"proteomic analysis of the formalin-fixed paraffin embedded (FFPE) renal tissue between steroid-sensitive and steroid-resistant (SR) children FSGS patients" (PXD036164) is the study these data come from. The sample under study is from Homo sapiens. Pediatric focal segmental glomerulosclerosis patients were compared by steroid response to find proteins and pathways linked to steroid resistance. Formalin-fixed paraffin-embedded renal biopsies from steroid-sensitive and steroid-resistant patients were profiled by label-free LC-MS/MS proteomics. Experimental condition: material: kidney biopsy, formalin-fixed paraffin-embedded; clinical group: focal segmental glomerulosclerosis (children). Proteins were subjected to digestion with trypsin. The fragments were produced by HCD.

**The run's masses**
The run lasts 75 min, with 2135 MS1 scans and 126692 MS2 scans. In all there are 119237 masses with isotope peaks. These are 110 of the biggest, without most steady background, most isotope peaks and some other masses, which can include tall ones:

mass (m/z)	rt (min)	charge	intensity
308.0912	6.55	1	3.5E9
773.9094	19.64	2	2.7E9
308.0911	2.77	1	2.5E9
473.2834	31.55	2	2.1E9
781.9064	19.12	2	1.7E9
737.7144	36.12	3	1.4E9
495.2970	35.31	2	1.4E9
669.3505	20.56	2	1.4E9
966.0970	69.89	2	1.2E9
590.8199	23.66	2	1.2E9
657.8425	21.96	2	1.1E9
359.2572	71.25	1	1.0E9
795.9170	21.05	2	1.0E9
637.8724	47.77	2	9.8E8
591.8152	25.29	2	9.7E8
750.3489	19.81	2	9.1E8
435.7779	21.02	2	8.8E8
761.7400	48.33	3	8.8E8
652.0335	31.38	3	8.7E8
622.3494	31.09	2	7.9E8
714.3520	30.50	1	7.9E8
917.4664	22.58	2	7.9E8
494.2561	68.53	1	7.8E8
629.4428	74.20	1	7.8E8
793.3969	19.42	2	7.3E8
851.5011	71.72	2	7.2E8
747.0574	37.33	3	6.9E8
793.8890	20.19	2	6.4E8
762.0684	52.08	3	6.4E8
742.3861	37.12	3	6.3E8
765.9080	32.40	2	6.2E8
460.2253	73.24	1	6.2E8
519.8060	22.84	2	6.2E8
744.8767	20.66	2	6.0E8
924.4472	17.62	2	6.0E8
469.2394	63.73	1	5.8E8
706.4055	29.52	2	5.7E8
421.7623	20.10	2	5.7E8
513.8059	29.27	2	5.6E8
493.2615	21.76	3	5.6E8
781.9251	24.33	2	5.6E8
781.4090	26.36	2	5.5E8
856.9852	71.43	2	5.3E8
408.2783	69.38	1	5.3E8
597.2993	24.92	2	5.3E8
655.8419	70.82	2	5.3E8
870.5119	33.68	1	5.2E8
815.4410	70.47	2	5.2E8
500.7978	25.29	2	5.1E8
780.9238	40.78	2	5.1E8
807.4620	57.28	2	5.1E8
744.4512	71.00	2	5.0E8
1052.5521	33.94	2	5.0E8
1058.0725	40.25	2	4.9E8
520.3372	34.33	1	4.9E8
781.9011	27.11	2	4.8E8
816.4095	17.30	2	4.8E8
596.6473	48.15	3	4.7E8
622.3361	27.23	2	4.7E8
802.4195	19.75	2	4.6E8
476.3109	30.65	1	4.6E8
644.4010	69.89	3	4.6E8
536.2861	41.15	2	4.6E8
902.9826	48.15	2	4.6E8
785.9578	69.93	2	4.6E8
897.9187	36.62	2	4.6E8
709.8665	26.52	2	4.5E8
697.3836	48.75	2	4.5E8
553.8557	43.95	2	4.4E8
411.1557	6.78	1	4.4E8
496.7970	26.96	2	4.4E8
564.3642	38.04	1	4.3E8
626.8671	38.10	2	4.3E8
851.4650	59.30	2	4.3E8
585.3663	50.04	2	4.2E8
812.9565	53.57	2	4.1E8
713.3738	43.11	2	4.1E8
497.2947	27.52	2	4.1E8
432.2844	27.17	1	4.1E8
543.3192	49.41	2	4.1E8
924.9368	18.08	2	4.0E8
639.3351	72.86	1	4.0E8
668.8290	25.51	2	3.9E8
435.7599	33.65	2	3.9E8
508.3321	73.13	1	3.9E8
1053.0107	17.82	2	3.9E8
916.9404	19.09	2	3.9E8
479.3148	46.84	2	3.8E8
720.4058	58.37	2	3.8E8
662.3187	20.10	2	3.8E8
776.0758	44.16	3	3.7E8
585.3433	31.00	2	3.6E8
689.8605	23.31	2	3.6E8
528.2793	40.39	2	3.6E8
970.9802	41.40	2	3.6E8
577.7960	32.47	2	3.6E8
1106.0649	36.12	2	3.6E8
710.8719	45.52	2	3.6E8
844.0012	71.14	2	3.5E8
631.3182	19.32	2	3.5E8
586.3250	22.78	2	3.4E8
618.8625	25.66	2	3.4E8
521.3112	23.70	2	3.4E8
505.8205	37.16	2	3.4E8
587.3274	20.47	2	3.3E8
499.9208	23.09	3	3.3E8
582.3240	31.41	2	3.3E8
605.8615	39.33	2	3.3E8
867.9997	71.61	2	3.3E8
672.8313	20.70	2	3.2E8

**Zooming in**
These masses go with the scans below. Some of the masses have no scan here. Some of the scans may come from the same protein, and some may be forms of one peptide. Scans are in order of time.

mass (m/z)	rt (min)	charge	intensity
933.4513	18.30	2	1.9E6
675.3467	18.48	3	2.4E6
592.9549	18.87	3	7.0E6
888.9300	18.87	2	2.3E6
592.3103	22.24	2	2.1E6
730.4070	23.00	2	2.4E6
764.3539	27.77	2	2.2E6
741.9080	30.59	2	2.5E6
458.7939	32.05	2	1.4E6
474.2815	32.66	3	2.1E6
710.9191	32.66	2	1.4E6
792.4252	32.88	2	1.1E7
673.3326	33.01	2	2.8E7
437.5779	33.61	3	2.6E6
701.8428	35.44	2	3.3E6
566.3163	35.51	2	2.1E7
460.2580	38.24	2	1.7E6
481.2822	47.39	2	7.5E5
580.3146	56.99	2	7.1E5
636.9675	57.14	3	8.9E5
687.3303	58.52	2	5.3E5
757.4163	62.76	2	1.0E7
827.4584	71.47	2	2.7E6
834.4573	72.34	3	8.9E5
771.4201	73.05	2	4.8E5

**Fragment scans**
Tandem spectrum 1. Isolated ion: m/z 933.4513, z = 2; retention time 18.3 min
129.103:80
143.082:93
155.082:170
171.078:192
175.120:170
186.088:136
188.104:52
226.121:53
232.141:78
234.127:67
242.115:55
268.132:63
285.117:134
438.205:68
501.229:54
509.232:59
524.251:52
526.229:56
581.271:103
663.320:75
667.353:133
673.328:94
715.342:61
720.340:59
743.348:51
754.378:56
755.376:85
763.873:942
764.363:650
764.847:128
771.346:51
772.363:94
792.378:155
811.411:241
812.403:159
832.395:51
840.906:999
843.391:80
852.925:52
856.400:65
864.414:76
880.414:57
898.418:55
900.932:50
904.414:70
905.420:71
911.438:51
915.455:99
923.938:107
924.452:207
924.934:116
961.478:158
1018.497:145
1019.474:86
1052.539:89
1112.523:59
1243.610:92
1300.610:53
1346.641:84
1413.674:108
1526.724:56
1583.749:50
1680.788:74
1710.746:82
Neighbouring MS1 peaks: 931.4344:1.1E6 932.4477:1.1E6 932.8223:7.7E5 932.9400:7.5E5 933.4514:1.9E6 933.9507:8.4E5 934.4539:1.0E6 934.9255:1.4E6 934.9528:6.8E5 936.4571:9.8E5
Plausible peptides:
- GQPGP(+15.99)P(+15.99)GPQGPP(+15.99)GIGYEGR | 70%
- something unlisted | 30%
Source protein: Collagen alpha-1(XVIII) chain (COL18A1, P39060), if the peptide is right
Peaks accounted for: 840.906 y17 2+ | 763.873 y15 2+ | 924.452 precursor-H2O 2+ | 171.078 int(GP(+15.99)) | 175.120 y1 | 155.082 int(PG) | 961.478 y9 | 792.378 y16 2+ | 1018.497 y10 | 186.088 b2 | 924.934 precursor-NH3 2+ | 1413.674 y14 | 581.271 y5 | 143.082 int(GP(+15.99)-CO) | 1243.610 y12 | 232.141 y2 | 864.414 y8 | 1680.788 y17 | 905.420 b10 | 268.132 int(PGP(+15.99)) | 720.340 b8 | 1526.724 y15 | 226.121 int(QP) | 524.251 y4 | 832.395 y17-NH3 2+ | 1583.749 y16

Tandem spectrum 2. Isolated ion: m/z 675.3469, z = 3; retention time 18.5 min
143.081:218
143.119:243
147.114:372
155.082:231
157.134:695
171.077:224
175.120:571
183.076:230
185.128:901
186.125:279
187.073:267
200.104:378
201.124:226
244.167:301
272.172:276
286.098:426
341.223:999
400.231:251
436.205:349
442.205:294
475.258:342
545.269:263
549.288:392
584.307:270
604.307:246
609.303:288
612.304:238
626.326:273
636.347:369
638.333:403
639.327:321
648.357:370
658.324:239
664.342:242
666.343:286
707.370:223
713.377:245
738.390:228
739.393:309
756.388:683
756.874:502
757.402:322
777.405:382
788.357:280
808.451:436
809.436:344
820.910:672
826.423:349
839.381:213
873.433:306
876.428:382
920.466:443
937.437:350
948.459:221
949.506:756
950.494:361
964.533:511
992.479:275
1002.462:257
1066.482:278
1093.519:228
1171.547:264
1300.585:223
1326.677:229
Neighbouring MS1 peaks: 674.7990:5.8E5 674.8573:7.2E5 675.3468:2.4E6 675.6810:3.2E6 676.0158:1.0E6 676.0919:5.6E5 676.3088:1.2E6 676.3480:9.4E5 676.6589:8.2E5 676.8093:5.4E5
Plausible peptides:
- LAAQEGQFTEPRPEEPPK | 90%
Source protein: Unconventional myosin-VIIb (MYO7B, Q6PIF6)
Peaks accounted for: 341.223 y3 | 185.128 b2 | 949.506 y8 | 157.134 a2 | 756.388 y13 2+ | 820.910 y14 2+ | 920.466 y16 2+ | 876.428 y15-NH3 2+ | 147.114 y1 | 475.258 y8 2+ | 244.167 y2 | 609.303 int(PRPEE) | 713.377 b13 2+ | 1326.677 y11

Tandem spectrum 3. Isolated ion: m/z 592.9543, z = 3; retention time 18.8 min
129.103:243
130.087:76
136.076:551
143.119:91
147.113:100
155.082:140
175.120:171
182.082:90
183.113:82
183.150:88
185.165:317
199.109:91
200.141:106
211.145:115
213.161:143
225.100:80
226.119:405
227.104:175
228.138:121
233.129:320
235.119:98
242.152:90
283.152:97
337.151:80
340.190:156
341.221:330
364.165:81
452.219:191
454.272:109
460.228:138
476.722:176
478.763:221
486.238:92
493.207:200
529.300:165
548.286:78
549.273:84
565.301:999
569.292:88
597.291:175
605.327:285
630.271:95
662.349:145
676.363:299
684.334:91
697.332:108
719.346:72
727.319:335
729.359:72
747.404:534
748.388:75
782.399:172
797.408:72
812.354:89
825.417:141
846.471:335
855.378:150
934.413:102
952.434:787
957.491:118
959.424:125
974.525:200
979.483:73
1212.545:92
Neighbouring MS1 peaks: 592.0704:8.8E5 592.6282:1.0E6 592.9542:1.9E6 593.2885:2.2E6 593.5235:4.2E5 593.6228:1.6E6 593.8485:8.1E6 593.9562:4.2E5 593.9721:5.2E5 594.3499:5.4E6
Plausible peptides:
- LPEPQPYPGAPHHSSY | 99%
Source protein: Collagen alpha-1(XVIII) chain (COL18A1, P39060)
Peaks accounted for: 565.301 b5 | 952.434 y9 | 136.076 immonium Y | 226.119 int(PGA) | 727.319 y6 | 493.207 y4 | 452.219 int(PEPQ) | 476.722 y9 2+ | 597.291 int(PGAPHH) | 340.190 b3 | 855.378 y8 | 662.349 b6 | 825.417 b7 | 211.145 b2 | 934.413 y9-H2O | 630.271 y5 | 486.238 int(PQPY) | 1212.545 y11 | 182.082 y1 | 183.150 a2 | 549.273 int(PEPQP) | 364.165 y6 2+ | 979.483 b9

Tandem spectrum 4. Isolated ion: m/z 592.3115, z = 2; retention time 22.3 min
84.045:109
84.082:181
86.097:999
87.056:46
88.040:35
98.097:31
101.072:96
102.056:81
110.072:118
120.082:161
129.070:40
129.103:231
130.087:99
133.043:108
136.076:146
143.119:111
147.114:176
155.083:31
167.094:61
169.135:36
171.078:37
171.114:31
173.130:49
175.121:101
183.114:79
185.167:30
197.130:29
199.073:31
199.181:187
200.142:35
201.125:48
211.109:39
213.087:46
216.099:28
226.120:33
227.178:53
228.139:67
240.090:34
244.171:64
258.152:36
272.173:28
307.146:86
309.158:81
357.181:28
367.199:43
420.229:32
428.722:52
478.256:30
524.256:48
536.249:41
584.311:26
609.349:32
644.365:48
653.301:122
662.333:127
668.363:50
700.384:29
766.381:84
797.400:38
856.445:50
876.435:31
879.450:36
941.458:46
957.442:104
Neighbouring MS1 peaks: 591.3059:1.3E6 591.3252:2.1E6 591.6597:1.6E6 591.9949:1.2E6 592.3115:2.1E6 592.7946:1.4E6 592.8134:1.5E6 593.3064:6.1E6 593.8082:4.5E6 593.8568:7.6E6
Plausible peptides:
- LLC(+57.02)ETSLGYK | 99%
Source protein: Unconventional myosin-VIIb (MYO7B, Q6PIF6) (or a close relative)
Peaks accounted for: 86.097 immonium L/I | 129.103 y1-H2O | 199.181 a2 | 84.082 immonium K-NH3 | 147.114 y1 | 136.076 immonium Y | 84.045 immonium E-H2O | 133.043 immonium C(cam) | 957.442 y8 | 130.087 y1-NH3 | 102.056 immonium E | 227.178 b2 | 668.363 y6 | 367.199 y3 | 797.400 y7

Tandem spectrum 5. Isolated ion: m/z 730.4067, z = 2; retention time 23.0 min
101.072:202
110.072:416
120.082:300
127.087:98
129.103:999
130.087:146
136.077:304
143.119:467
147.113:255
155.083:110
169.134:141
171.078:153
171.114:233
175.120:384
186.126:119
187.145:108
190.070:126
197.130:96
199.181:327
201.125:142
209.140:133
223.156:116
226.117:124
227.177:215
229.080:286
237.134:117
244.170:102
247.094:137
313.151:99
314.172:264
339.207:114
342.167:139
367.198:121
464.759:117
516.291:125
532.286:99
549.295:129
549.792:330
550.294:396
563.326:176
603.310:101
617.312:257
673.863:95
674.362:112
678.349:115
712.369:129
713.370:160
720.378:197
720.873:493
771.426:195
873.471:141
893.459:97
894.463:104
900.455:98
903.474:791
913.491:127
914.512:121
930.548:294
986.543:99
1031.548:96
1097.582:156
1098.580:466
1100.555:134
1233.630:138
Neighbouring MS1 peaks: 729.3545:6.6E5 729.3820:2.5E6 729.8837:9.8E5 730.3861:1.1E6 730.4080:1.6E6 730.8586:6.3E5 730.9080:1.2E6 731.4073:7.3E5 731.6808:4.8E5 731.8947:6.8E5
Plausible peptides:
- LLSDKPQDFQIR | 99%
Source protein: Dysferlin (DYSF, O75923)
Peaks accounted for: 903.474 y7 | 175.120 y1 | 199.181 a2 | 120.082 immonium F | 617.312 y10 2+ | 227.177 b2 | 101.072 immonium Q | 563.326 y4 | 1233.630 y10 | 516.291 y8 2+ | 678.349 y5 | 674.362 y11 2+ 13C | 1031.548 y8 | 673.863 y11 2+

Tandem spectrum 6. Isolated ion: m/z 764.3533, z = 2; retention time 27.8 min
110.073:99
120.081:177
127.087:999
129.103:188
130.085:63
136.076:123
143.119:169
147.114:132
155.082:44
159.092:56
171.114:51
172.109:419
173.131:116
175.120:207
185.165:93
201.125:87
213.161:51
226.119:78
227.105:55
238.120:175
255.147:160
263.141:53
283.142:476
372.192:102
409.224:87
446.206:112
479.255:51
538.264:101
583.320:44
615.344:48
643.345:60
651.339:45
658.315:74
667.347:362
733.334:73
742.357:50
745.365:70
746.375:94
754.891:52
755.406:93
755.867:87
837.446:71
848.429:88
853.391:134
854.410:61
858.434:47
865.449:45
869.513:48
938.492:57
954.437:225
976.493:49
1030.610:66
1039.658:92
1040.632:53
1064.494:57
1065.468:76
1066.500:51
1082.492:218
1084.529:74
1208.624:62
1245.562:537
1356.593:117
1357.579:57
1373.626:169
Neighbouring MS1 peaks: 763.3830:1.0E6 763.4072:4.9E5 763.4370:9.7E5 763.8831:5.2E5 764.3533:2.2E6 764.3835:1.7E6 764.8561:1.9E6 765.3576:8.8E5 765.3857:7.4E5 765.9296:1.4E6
Plausible peptides:
- (+57.02)-PQYQTWEEFSR | 65%
- something unlisted | 35%
Source protein: Signal recognition particle 9 kDa protein (SRP9, P49458), if the peptide is right
Peaks accounted for: 127.087 a1 | 1245.562 y9 | 283.142 b2 | 954.437 y7 | 1082.492 y8 | 175.120 y1 | 120.081 immonium F | 1373.626 y10 | 255.147 a2 | 853.391 y6 | 136.076 immonium Y | 1356.593 y10-NH3 | 446.206 b3 | 538.264 y4 | 409.224 y3 | 1065.468 y8-NH3 | 1064.494 y8-H2O | 159.092 immonium W | 155.082 b1

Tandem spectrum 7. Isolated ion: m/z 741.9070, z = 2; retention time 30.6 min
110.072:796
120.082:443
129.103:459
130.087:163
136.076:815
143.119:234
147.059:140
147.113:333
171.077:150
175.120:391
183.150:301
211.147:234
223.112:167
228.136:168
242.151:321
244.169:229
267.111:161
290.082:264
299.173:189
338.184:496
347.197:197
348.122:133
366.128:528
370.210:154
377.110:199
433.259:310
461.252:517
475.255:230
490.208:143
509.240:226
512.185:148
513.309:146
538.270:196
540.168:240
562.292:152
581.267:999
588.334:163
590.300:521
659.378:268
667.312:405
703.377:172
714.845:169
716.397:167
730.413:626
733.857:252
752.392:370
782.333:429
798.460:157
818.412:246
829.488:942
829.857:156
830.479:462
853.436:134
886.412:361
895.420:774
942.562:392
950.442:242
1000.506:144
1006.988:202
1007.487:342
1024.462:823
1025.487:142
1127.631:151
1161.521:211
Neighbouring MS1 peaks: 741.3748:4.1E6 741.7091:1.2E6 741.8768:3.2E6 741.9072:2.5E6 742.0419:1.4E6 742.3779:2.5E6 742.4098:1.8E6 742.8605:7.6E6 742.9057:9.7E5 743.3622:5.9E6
Plausible peptides:
- INAAIFTPPAQDPK | 90%
Source protein: Unconventional myosin-VIIb (MYO7B, Q6PIF6)
Peaks accounted for: 129.103 y1-H2O | 120.082 immonium F | 752.392 y7 | 147.113 y1 | 244.169 y2 | 299.173 b3 | 228.136 b2 | 130.087 y1-NH3 | 370.210 b4 | 1000.506 y9 | 853.436 y8

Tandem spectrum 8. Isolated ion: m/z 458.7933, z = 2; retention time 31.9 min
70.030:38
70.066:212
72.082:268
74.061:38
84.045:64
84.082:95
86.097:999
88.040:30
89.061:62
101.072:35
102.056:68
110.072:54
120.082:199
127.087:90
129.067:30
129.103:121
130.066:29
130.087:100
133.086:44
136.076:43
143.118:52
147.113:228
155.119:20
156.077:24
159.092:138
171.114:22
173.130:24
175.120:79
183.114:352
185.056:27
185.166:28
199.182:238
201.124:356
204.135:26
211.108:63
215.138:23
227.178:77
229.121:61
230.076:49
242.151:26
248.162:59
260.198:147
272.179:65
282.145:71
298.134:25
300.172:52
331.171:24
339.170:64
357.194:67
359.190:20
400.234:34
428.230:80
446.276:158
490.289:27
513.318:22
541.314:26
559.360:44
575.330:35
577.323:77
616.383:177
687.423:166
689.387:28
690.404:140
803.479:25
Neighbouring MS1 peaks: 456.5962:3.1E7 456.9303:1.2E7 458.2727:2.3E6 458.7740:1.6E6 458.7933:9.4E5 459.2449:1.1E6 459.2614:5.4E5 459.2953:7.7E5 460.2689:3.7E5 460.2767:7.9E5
Plausible peptides:
- LLLSLETK | 95%
- LLLTTDLK | 5%
Source protein: Dysferlin (DYSF, O75923)
Peaks accounted for under the best match: 86.097 immonium L/I | 199.182 a2 | 147.113 y1 | 690.404 y6 | 129.103 y1-H2O | 130.087 y1-NH3 | 84.082 immonium K-NH3 | 227.178 b2 | 577.323 y5 | 102.056 immonium E | 84.045 immonium E-H2O | 248.162 y2 | 74.061 immonium T | 490.289 y4 | 803.479 y7 | 359.190 y3-H2O

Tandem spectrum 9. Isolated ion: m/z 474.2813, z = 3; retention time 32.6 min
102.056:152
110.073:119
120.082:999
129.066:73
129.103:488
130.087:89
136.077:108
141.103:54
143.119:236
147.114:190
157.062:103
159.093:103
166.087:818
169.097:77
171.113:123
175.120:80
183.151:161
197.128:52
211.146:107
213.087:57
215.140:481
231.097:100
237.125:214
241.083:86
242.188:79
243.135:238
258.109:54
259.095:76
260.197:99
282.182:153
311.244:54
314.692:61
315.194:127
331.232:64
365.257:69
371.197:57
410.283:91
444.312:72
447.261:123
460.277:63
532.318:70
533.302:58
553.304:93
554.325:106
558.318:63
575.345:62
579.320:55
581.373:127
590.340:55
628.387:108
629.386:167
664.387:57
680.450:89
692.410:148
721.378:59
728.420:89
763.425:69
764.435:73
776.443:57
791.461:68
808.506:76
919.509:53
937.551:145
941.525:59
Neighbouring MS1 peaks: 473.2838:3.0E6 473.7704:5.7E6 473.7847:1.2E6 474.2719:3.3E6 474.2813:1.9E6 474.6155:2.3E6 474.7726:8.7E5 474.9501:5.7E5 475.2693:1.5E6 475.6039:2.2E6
Plausible peptides:
- LEAGLEQVHLALK | 99%
Source protein: Dysferlin (DYSF, O75923)
Peaks accounted for: 129.103 y1-H2O | 215.140 a2 | 243.135 b2 | 147.114 y1 | 102.056 immonium E | 937.551 y8 | 581.373 y5 | 110.073 immonium H | 554.325 y10 2+ | 260.197 y2 | 680.450 y6 | 130.087 y1-NH3 | 242.188 y2-H2O | 808.506 y7 | 444.312 y4 | 331.232 y3 | 460.277 y8-H2O 2+ | 371.197 b4 | 258.109 int(EAG)

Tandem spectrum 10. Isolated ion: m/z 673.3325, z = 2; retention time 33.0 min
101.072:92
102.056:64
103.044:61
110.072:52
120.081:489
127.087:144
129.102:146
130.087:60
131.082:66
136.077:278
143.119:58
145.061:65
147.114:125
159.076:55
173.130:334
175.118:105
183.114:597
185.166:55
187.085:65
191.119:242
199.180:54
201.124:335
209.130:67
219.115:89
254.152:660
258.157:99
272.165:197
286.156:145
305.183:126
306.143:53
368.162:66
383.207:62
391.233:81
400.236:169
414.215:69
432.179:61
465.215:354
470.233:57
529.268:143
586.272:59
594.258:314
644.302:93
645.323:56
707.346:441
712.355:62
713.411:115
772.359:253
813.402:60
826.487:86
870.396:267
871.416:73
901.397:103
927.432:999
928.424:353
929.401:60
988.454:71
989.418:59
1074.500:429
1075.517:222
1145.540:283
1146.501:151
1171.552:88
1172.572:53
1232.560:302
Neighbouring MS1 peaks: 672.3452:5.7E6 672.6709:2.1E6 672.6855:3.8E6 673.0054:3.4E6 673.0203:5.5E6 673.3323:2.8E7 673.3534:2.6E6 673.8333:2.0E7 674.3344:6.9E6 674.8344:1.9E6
Plausible peptides:
- ISAFGYLEC(+57.02)SAK | 99%
Source protein: Rho-related GTP-binding protein RhoC (RHOC, P08134)
Peaks accounted for: 927.432 y8 | 254.152 b3-H2O | 183.114 b2-H2O | 120.081 immonium F | 707.346 y6 | 1074.500 y9 | 465.215 y4 | 201.124 b2 | 173.130 a2 | 594.258 y5 | 1232.560 y11 | 1145.540 y10 | 136.077 immonium Y | 870.396 y7 | 191.119 int(AF-CO) | 272.165 b3 | 129.102 y1-H2O | 305.183 y3 | 147.114 y1 | 219.115 int(AF) | 368.162 int(FGY) | 131.082 int(SA-CO) | 102.056 immonium E | 130.087 y1-NH3 | 159.076 int(SA)

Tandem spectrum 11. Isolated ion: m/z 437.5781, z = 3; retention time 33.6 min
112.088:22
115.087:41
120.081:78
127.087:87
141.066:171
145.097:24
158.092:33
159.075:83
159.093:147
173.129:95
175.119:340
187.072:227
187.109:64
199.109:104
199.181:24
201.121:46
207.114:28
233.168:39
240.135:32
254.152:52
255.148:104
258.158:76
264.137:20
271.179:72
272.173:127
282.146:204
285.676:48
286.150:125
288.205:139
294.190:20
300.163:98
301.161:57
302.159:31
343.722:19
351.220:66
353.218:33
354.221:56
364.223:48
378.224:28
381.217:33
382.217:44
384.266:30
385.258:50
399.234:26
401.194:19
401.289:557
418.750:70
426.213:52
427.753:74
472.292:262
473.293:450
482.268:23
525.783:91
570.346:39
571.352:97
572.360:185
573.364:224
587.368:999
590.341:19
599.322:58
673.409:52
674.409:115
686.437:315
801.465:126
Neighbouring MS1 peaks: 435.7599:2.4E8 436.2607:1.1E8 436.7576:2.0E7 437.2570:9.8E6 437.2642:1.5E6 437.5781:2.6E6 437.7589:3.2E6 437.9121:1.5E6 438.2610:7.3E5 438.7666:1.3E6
Plausible peptides:
- IFSFDGK(+14.02)DVLR | 20%
- IFSFDGKD(+14.02)VLR | 5%
- something unlisted | 75%
Source protein: Collagen alpha-1(XVIII) chain (COL18A1, P39060), if the peptide is right
Peaks accounted for under the best match: 175.119 y1 | 288.205 y2 | 525.783 y9 2+ | 120.081 immonium F | 271.179 y2-NH3 | 351.220 y6 2+ | 599.322 y10 2+ | 233.168 a2 | 158.092 y1-NH3 | 482.268 y8 2+ | 112.088 immonium R-NH3

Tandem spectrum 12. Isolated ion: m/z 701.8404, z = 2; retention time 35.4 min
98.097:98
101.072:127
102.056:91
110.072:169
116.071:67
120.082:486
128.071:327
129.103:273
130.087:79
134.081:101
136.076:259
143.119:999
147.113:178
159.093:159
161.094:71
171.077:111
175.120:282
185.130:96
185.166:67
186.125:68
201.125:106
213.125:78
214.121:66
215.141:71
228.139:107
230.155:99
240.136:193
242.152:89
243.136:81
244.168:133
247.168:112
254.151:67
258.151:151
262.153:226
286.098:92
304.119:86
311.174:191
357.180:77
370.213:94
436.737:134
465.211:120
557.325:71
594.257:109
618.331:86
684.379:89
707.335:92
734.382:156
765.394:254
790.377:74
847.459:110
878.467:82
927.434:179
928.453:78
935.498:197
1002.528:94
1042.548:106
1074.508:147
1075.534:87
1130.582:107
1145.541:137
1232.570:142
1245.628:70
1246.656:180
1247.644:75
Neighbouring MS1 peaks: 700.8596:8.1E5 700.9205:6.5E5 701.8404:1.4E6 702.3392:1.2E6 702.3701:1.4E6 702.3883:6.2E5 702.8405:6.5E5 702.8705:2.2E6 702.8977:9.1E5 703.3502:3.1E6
Against scan 10, the neutral mass is about 57.02 Da heavier. Recurring here: scan 10's y1, y4, y5, y6, y8, y9, y10 and y11.
Plausible peptides:
- (+57.02)-ISAFGYLEC(+57.02)SAK | 80%
- something unlisted | 20%
Source protein: Rho-related GTP-binding protein RhoC (RHOC, P08134), if the peptide is right
Peaks accounted for: 143.119 a1 | 120.082 immonium F | 129.103 y1-H2O | 136.076 immonium Y | 240.136 b2-H2O | 311.174 b3-H2O | 927.434 y8 | 147.113 y1 | 258.151 b2 | 1074.508 y9 | 1232.570 y11 | 1145.541 y10 | 465.211 y4 | 594.257 y5 | 201.125 y2-NH3 | 230.155 a2 | 707.335 y6 | 102.056 immonium E | 130.087 y1-NH3

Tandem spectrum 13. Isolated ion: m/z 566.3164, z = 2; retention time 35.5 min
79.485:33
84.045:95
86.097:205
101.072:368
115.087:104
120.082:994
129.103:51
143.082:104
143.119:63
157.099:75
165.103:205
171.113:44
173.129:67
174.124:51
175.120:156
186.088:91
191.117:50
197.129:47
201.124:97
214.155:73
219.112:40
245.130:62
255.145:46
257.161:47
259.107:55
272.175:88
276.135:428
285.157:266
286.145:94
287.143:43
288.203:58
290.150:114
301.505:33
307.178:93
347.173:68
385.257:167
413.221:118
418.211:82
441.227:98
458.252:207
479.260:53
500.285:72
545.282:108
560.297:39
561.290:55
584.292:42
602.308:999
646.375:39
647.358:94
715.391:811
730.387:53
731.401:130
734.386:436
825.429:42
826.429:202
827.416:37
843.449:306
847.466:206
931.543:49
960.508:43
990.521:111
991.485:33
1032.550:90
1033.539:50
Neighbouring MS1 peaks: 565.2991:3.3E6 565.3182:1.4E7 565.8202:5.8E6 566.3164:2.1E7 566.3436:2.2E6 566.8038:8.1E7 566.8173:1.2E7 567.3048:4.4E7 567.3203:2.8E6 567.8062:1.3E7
Plausible peptides:
- VGQISFDLPR | 99%
Source protein: Mitochondrial inner membrane m-AAA protease component AFG3L2 (AFG3L2, Q9Y4W6)
Peaks accounted for: 120.082 immonium F | 734.386 y6 | 101.072 immonium Q | 285.157 b3 | 847.466 y7 | 86.097 immonium L/I | 385.257 y3 | 175.120 y1 | 84.045 immonium Q-NH3 | 647.358 y5 | 1032.550 y9 | 272.175 y2 | 157.099 b2 | 500.285 y4 | 479.260 y8-H2O 2+ | 129.103 a2 | 257.161 a3 | 255.145 y2-NH3
Looks chimeric with: AAFQLGSPWR (2+), giving 143.082 b2 | 290.150 b3 | 418.211 b4 | 458.252 y3 | 545.282 y4 | 602.308 y5 | 715.391 y6 | 843.449 y7 | 990.521 y8

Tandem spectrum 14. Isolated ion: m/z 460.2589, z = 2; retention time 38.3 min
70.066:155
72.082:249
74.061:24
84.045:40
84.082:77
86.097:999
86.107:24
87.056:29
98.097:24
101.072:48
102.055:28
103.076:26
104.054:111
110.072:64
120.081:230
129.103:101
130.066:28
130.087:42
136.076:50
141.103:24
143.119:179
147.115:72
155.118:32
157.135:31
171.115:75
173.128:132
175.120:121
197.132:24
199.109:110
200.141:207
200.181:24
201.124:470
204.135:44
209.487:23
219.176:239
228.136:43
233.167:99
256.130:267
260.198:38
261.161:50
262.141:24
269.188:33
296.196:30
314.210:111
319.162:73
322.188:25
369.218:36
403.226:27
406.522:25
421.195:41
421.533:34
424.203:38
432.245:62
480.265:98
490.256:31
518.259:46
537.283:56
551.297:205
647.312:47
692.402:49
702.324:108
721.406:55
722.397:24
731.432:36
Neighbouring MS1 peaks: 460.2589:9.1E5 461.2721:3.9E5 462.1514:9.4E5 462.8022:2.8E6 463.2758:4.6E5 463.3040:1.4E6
Plausible peptides:
- (+27.99)-AVGLAGTFR | 85%
- something unlisted | 15%
Source protein: Collagen alpha-1(XVIII) chain (COL18A1, P39060)
Peaks accounted for: 86.097 immonium L/I | 256.130 b3 | 72.082 immonium V | 120.081 immonium F | 551.297 y5 | 175.120 y1 | 199.109 b2 | 480.265 y4 | 171.115 a2 | 721.406 y7 | 228.136 a3 | 369.218 b4 | 322.188 y2 | 74.061 immonium T

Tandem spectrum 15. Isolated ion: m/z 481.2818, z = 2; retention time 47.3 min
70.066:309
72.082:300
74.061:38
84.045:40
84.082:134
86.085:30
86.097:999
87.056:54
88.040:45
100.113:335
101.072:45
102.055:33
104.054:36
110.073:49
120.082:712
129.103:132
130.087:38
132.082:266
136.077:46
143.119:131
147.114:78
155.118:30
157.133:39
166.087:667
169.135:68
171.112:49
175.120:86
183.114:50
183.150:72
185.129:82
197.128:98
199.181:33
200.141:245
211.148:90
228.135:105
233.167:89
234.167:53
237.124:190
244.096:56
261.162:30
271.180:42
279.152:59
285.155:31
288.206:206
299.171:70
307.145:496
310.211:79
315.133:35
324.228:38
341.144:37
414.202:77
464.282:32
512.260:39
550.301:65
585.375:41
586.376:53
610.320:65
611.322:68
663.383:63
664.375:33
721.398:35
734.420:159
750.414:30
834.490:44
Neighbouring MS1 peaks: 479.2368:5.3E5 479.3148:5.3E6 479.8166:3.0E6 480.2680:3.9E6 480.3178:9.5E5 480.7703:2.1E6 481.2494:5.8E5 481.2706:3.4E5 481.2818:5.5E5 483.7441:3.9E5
Plausible peptides:
- NLAIFDLR | 95%
Source protein: GATOR2 complex protein MIOS (MIOS, Q9NXC5)
Peaks accounted for: 86.097 immonium L/I | 120.082 immonium F | 200.141 a2 | 288.206 y2 | 734.420 y6 | 228.135 b2 | 175.120 y1 | 299.171 b3 | 550.301 y4 | 663.383 y5 | 87.056 a1 | 88.040 immonium D | 271.180 a3

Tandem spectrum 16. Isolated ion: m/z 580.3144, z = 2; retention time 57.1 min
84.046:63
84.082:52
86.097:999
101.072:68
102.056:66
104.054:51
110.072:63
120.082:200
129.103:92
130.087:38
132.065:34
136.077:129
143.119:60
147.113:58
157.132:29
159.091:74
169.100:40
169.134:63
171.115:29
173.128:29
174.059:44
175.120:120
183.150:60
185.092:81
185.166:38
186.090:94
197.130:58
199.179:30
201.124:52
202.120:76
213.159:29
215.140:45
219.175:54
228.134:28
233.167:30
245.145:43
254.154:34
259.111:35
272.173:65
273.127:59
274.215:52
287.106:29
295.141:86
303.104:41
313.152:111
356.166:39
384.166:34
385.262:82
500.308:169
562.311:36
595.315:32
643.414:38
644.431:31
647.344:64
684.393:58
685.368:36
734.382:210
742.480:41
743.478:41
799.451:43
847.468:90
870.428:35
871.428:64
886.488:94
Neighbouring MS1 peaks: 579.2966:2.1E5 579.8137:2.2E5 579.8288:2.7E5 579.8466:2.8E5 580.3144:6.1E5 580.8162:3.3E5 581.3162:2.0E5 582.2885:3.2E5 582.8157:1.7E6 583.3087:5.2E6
Compared with scan 13, the neutral mass is about 28.00 Da heavier. Shared peaks include scan 13's y1, y2, y3, y5, y6 and y7. Shifted by that mass: that scan's b2 to 185.092, b3 to 313.152.
Plausible peptides:
- (+27.99)-VGQISFDLPR | 85%
- something unlisted | 15%
Source protein: Mitochondrial inner membrane m-AAA protease component AFG3L2 (AFG3L2, Q9Y4W6)
Peaks accounted for: 86.097 immonium L/I | 734.382 y6 | 120.082 immonium F | 175.120 y1 | 313.152 b3 | 847.468 y7 | 295.141 b3-H2O | 385.262 y3 | 185.092 b2 | 101.072 immonium Q | 272.173 y2 | 871.428 b8-NH3 | 647.344 y5 | 84.046 immonium Q-NH3 | 201.124 int(IS) | 870.428 b8-H2O | 173.128 int(IS-CO)

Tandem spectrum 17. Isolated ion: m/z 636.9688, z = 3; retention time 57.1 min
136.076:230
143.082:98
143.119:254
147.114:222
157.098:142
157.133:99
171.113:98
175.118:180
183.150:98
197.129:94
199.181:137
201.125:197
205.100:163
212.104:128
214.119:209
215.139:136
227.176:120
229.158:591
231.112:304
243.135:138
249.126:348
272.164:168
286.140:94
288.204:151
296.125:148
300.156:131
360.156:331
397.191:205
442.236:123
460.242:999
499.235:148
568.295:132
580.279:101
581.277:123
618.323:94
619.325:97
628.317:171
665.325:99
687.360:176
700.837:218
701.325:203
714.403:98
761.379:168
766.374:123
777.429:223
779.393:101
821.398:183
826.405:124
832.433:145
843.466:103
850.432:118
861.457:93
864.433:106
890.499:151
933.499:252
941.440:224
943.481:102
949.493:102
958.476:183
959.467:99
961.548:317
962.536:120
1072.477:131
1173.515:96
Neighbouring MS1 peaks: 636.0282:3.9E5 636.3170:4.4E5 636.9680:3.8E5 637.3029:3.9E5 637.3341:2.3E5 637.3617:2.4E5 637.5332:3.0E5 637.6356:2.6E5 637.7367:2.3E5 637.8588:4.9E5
Plausible peptides:
- EFTMAEIEHFVDPSEK | 90%
Source protein: Glycine--tRNA ligase (GARS1, P41250)
Peaks accounted for: 460.242 y4 | 249.126 a2 | 360.156 b3-H2O | 941.440 y8-NH3 | 147.114 y1 | 700.837 y12 2+ | 958.476 y8 | 821.398 y7 | 499.235 int(HFVD) | 442.236 y4-H2O | 766.374 y13 2+ | 665.325 y11 2+

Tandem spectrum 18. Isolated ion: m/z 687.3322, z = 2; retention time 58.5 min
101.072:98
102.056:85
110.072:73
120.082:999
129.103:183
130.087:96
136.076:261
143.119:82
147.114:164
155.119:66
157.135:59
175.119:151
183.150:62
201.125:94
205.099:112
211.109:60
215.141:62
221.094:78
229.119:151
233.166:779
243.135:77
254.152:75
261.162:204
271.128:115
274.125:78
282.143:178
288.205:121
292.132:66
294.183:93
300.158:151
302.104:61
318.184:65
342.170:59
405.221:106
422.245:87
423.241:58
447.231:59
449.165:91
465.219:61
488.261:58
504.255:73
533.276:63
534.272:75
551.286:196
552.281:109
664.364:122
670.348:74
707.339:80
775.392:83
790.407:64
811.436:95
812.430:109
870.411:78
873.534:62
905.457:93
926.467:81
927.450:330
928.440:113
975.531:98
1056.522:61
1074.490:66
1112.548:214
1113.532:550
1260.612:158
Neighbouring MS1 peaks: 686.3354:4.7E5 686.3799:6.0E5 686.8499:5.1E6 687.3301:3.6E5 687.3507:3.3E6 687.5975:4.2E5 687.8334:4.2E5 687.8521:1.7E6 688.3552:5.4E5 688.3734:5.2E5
Against scan 10, this peptide measures about 28.00 Da heavier. Recurring here: scan 10's y1, y4, y6, y7 and y9. Shifted by that mass: that scan's b2 to 229.119, b3 to 300.158.
Plausible peptides:
- (+27.99)-ISAFGYLEC(+57.02)SAK | 85%
- something unlisted | 15%
Source protein: Rho-related GTP-binding protein RhoC (RHOC, P08134)
Peaks accounted for: 120.082 immonium F | 136.076 immonium Y | 129.103 y1-H2O | 282.143 b3-H2O | 147.114 y1 | 229.119 b2 | 300.158 b3 | 130.087 y1-NH3 | 201.125 a2 | 102.056 immonium E | 707.339 y6 | 870.411 y7 | 504.255 b5 | 1074.490 y9 | 465.219 y4 | 211.109 b2-H2O | 447.231 b4

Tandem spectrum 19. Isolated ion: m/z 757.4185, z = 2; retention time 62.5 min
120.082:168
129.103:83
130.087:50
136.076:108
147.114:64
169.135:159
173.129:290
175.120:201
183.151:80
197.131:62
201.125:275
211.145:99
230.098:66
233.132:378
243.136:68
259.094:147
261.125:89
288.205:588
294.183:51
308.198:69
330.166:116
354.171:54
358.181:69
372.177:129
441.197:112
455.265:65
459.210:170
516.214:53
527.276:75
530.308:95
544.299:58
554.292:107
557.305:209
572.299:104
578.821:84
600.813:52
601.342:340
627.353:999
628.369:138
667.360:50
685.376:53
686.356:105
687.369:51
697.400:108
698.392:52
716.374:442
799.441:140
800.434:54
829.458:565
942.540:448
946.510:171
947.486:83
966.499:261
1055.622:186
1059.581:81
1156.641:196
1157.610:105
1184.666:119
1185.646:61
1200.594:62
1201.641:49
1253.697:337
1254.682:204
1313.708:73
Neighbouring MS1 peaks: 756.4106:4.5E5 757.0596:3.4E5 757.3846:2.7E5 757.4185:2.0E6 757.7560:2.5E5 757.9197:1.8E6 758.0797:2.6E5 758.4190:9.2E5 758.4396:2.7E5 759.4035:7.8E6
Plausible peptides:
- SLEELLLDANQLR | 99%
Source protein: Protein scribble homolog (SCRIB, Q14160) (or a close relative)
Peaks accounted for: 288.205 y2 | 829.458 y7 | 942.540 y8 | 716.374 y6 | 601.342 y5 | 173.129 a2 | 201.125 b2 | 966.499 b9-H2O | 175.120 y1 | 1055.622 y9 | 459.210 b4 | 259.094 int(EE) | 372.177 int(LEE) | 1184.666 y10 | 330.166 b3 | 441.197 b4-H2O | 554.292 b5-H2O | 572.299 b5 | 530.308 y4 | 1313.708 y11 | 243.136 int(LE) | 544.299 a5 | 685.376 b6 | 667.360 b6-H2O

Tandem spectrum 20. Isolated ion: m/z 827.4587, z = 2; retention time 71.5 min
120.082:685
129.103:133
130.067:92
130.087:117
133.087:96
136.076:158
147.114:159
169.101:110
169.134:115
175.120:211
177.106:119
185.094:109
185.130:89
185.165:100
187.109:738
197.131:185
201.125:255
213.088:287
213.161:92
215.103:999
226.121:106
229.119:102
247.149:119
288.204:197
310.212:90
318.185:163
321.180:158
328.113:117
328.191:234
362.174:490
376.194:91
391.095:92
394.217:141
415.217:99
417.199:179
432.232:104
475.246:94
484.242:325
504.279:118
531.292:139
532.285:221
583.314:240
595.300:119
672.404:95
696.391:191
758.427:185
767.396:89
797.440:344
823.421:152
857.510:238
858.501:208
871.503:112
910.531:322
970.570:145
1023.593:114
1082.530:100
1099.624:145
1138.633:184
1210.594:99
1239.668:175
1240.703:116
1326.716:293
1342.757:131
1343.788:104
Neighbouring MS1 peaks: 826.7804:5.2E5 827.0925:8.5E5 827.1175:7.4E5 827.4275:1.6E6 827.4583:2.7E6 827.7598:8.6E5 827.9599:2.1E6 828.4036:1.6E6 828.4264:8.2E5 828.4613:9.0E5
Plausible peptides:
- DVLSTDILTLVYSSK | 99%
Source protein: Unconventional myosin-VIIb (MYO7B, Q6PIF6)
Peaks accounted for: 215.103 b2 | 187.109 a2 | 797.440 y7 | 484.242 y4 | 910.531 y8 | 1326.716 y12 | 583.314 y5 | 328.191 b3 | 696.391 y6 | 1138.633 y10 | 417.199 int(LSTD) | 1239.668 y11 | 147.114 y1 | 321.180 y3 | 136.076 immonium Y | 129.103 y1-H2O | 130.087 y1-NH3 | 1023.593 y9 | 415.217 b4

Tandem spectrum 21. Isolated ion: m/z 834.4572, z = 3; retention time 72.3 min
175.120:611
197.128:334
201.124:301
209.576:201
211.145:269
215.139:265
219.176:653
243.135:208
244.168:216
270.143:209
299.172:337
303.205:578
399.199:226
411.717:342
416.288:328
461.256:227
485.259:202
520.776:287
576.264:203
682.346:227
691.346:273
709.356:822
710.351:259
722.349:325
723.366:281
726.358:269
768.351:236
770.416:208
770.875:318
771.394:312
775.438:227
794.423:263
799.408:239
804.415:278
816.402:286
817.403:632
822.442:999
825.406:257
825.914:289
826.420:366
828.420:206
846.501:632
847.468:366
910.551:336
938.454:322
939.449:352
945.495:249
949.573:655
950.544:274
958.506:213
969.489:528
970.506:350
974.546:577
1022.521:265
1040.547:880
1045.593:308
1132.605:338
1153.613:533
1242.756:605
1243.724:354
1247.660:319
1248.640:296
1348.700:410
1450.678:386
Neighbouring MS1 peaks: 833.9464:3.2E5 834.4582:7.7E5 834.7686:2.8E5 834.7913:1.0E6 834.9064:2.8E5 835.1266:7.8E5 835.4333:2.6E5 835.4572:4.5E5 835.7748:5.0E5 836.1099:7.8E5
Plausible peptides:
- PATEGPGVLFAITDSAQAM(+15.99)VLLGVK | 90%
Source protein: Collagen alpha-1(XVIII) chain (COL18A1, P39060)
Peaks accounted for: 822.442 b9 | 1040.547 b11 | 709.356 b8 | 846.501 y8 | 303.205 y3 | 974.546 y9 | 1153.613 b12 | 969.489 b10 | 1348.700 y13 | 416.288 y4 | 1247.660 y12 | 1045.593 y10 | 804.415 b9-H2O | 691.346 b8-H2O | 1022.521 b11-H2O | 270.143 b3

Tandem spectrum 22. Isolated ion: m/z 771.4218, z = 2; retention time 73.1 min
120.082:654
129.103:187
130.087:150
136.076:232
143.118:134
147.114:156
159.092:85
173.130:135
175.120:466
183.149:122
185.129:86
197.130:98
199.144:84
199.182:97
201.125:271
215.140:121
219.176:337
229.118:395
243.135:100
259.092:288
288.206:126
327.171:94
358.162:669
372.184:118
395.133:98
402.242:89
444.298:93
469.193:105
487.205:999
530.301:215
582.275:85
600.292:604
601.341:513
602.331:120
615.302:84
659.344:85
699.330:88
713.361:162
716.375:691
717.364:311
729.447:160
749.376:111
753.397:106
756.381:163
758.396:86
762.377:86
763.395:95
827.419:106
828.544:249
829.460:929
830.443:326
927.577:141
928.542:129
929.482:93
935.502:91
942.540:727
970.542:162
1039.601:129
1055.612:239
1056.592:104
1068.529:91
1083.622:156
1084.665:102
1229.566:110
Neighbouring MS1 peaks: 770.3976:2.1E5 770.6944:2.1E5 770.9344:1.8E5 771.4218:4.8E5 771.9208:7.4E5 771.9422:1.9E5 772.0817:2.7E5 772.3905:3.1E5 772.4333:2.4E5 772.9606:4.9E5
Against scan 19, this peptide measures about 28.01 Da heavier. The peaks in common include that scan's y1, y2, y4, y5, y6, y7, y8 and y9. Shifted by that mass: scan 19's b4 to 487.205, b5 to 600.292.
Plausible peptides:
- (+27.99)-SLEELLLDANQLR | 85%
- something unlisted | 15%
Source protein: Protein scribble homolog (SCRIB, Q14160) (or a close relative)
Peaks accounted for: 487.205 b4 | 829.460 y7 | 942.540 y8 | 716.375 y6 | 358.162 b3 | 600.292 b5 | 601.341 y5 | 175.120 y1 | 229.118 b2 | 259.092 int(EE) | 201.125 a2 | 1055.612 y9 | 530.301 y4 | 713.361 b6 | 288.206 y2 | 215.140 int(LE-CO) | 469.193 b4-H2O | 243.135 int(LE) | 699.330 y6-NH3 | 582.275 b5-H2O

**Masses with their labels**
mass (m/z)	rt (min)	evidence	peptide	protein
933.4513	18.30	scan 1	GQPGP(+15.99)P(+15.99)GPQGPP(+15.99)GIGYEGR (uncertain)	COL18A1, if the peptide is right
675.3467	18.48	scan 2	LAAQEGQFTEPRPEEPPK	MYO7B
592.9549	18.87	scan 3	LPEPQPYPGAPHHSSY	COL18A1
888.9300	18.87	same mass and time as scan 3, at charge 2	LPEPQPYPGAPHHSSY	COL18A1
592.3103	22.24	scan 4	LLC(+57.02)ETSLGYK	MYO7B (or a close relative)
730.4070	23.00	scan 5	LLSDKPQDFQIR	DYSF
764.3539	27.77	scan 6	(+57.02)-PQYQTWEEFSR (uncertain)	SRP9, if the peptide is right
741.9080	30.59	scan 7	INAAIFTPPAQDPK	MYO7B
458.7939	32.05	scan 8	LLLSLETK	DYSF
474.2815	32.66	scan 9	LEAGLEQVHLALK	DYSF
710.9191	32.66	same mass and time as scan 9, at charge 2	LEAGLEQVHLALK	DYSF
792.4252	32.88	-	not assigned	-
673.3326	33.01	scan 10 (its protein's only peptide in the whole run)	ISAFGYLEC(+57.02)SAK	RHOC (rests on one peptide)
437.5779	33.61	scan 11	IFSFDGK(+14.02)DVLR (only a guess)	COL18A1, if the peptide is right
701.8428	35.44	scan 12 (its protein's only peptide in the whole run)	(+57.02)-ISAFGYLEC(+57.02)SAK (uncertain)	RHOC, if the peptide is right (rests on one peptide)
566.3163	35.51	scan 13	VGQISFDLPR	AFG3L2
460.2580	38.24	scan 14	(+27.99)-AVGLAGTFR	COL18A1
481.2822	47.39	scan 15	NLAIFDLR	MIOS
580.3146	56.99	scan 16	(+27.99)-VGQISFDLPR	AFG3L2
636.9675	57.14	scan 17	EFTMAEIEHFVDPSEK	GARS1
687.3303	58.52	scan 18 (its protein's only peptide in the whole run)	(+27.99)-ISAFGYLEC(+57.02)SAK	RHOC (rests on one peptide)
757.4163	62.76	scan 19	SLEELLLDANQLR	SCRIB (or a close relative)
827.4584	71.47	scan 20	DVLSTDILTLVYSSK	MYO7B
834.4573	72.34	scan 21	PATEGPGVLFAITDSAQAM(+15.99)VLLGVK	COL18A1
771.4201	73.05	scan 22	(+27.99)-SLEELLLDANQLR	SCRIB (or a close relative)

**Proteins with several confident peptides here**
- Scans 2, 4, 7 and 20: 4 peptides of Unconventional myosin-VIIb (MYO7B, Q6PIF6). These scans cover residues 414-427, 571-585, 1588-1605 and 2077-2086 of its 2116 residues. 1 of the peptides could also come from a close relative.
- Scans 3, 14 and 21: 3 peptides of Collagen alpha-1(XVIII) chain (COL18A1, P39060). These scans cover residues 515-539, 1543-1558 and 1610-1618 of its 1754 residues. Scans 1 and 11 may belong here too.
- Scans 5, 8 and 9: 3 peptides of Dysferlin (DYSF, O75923). These scans cover residues 212-223, 556-563 and 685-697 of its 2080 residues.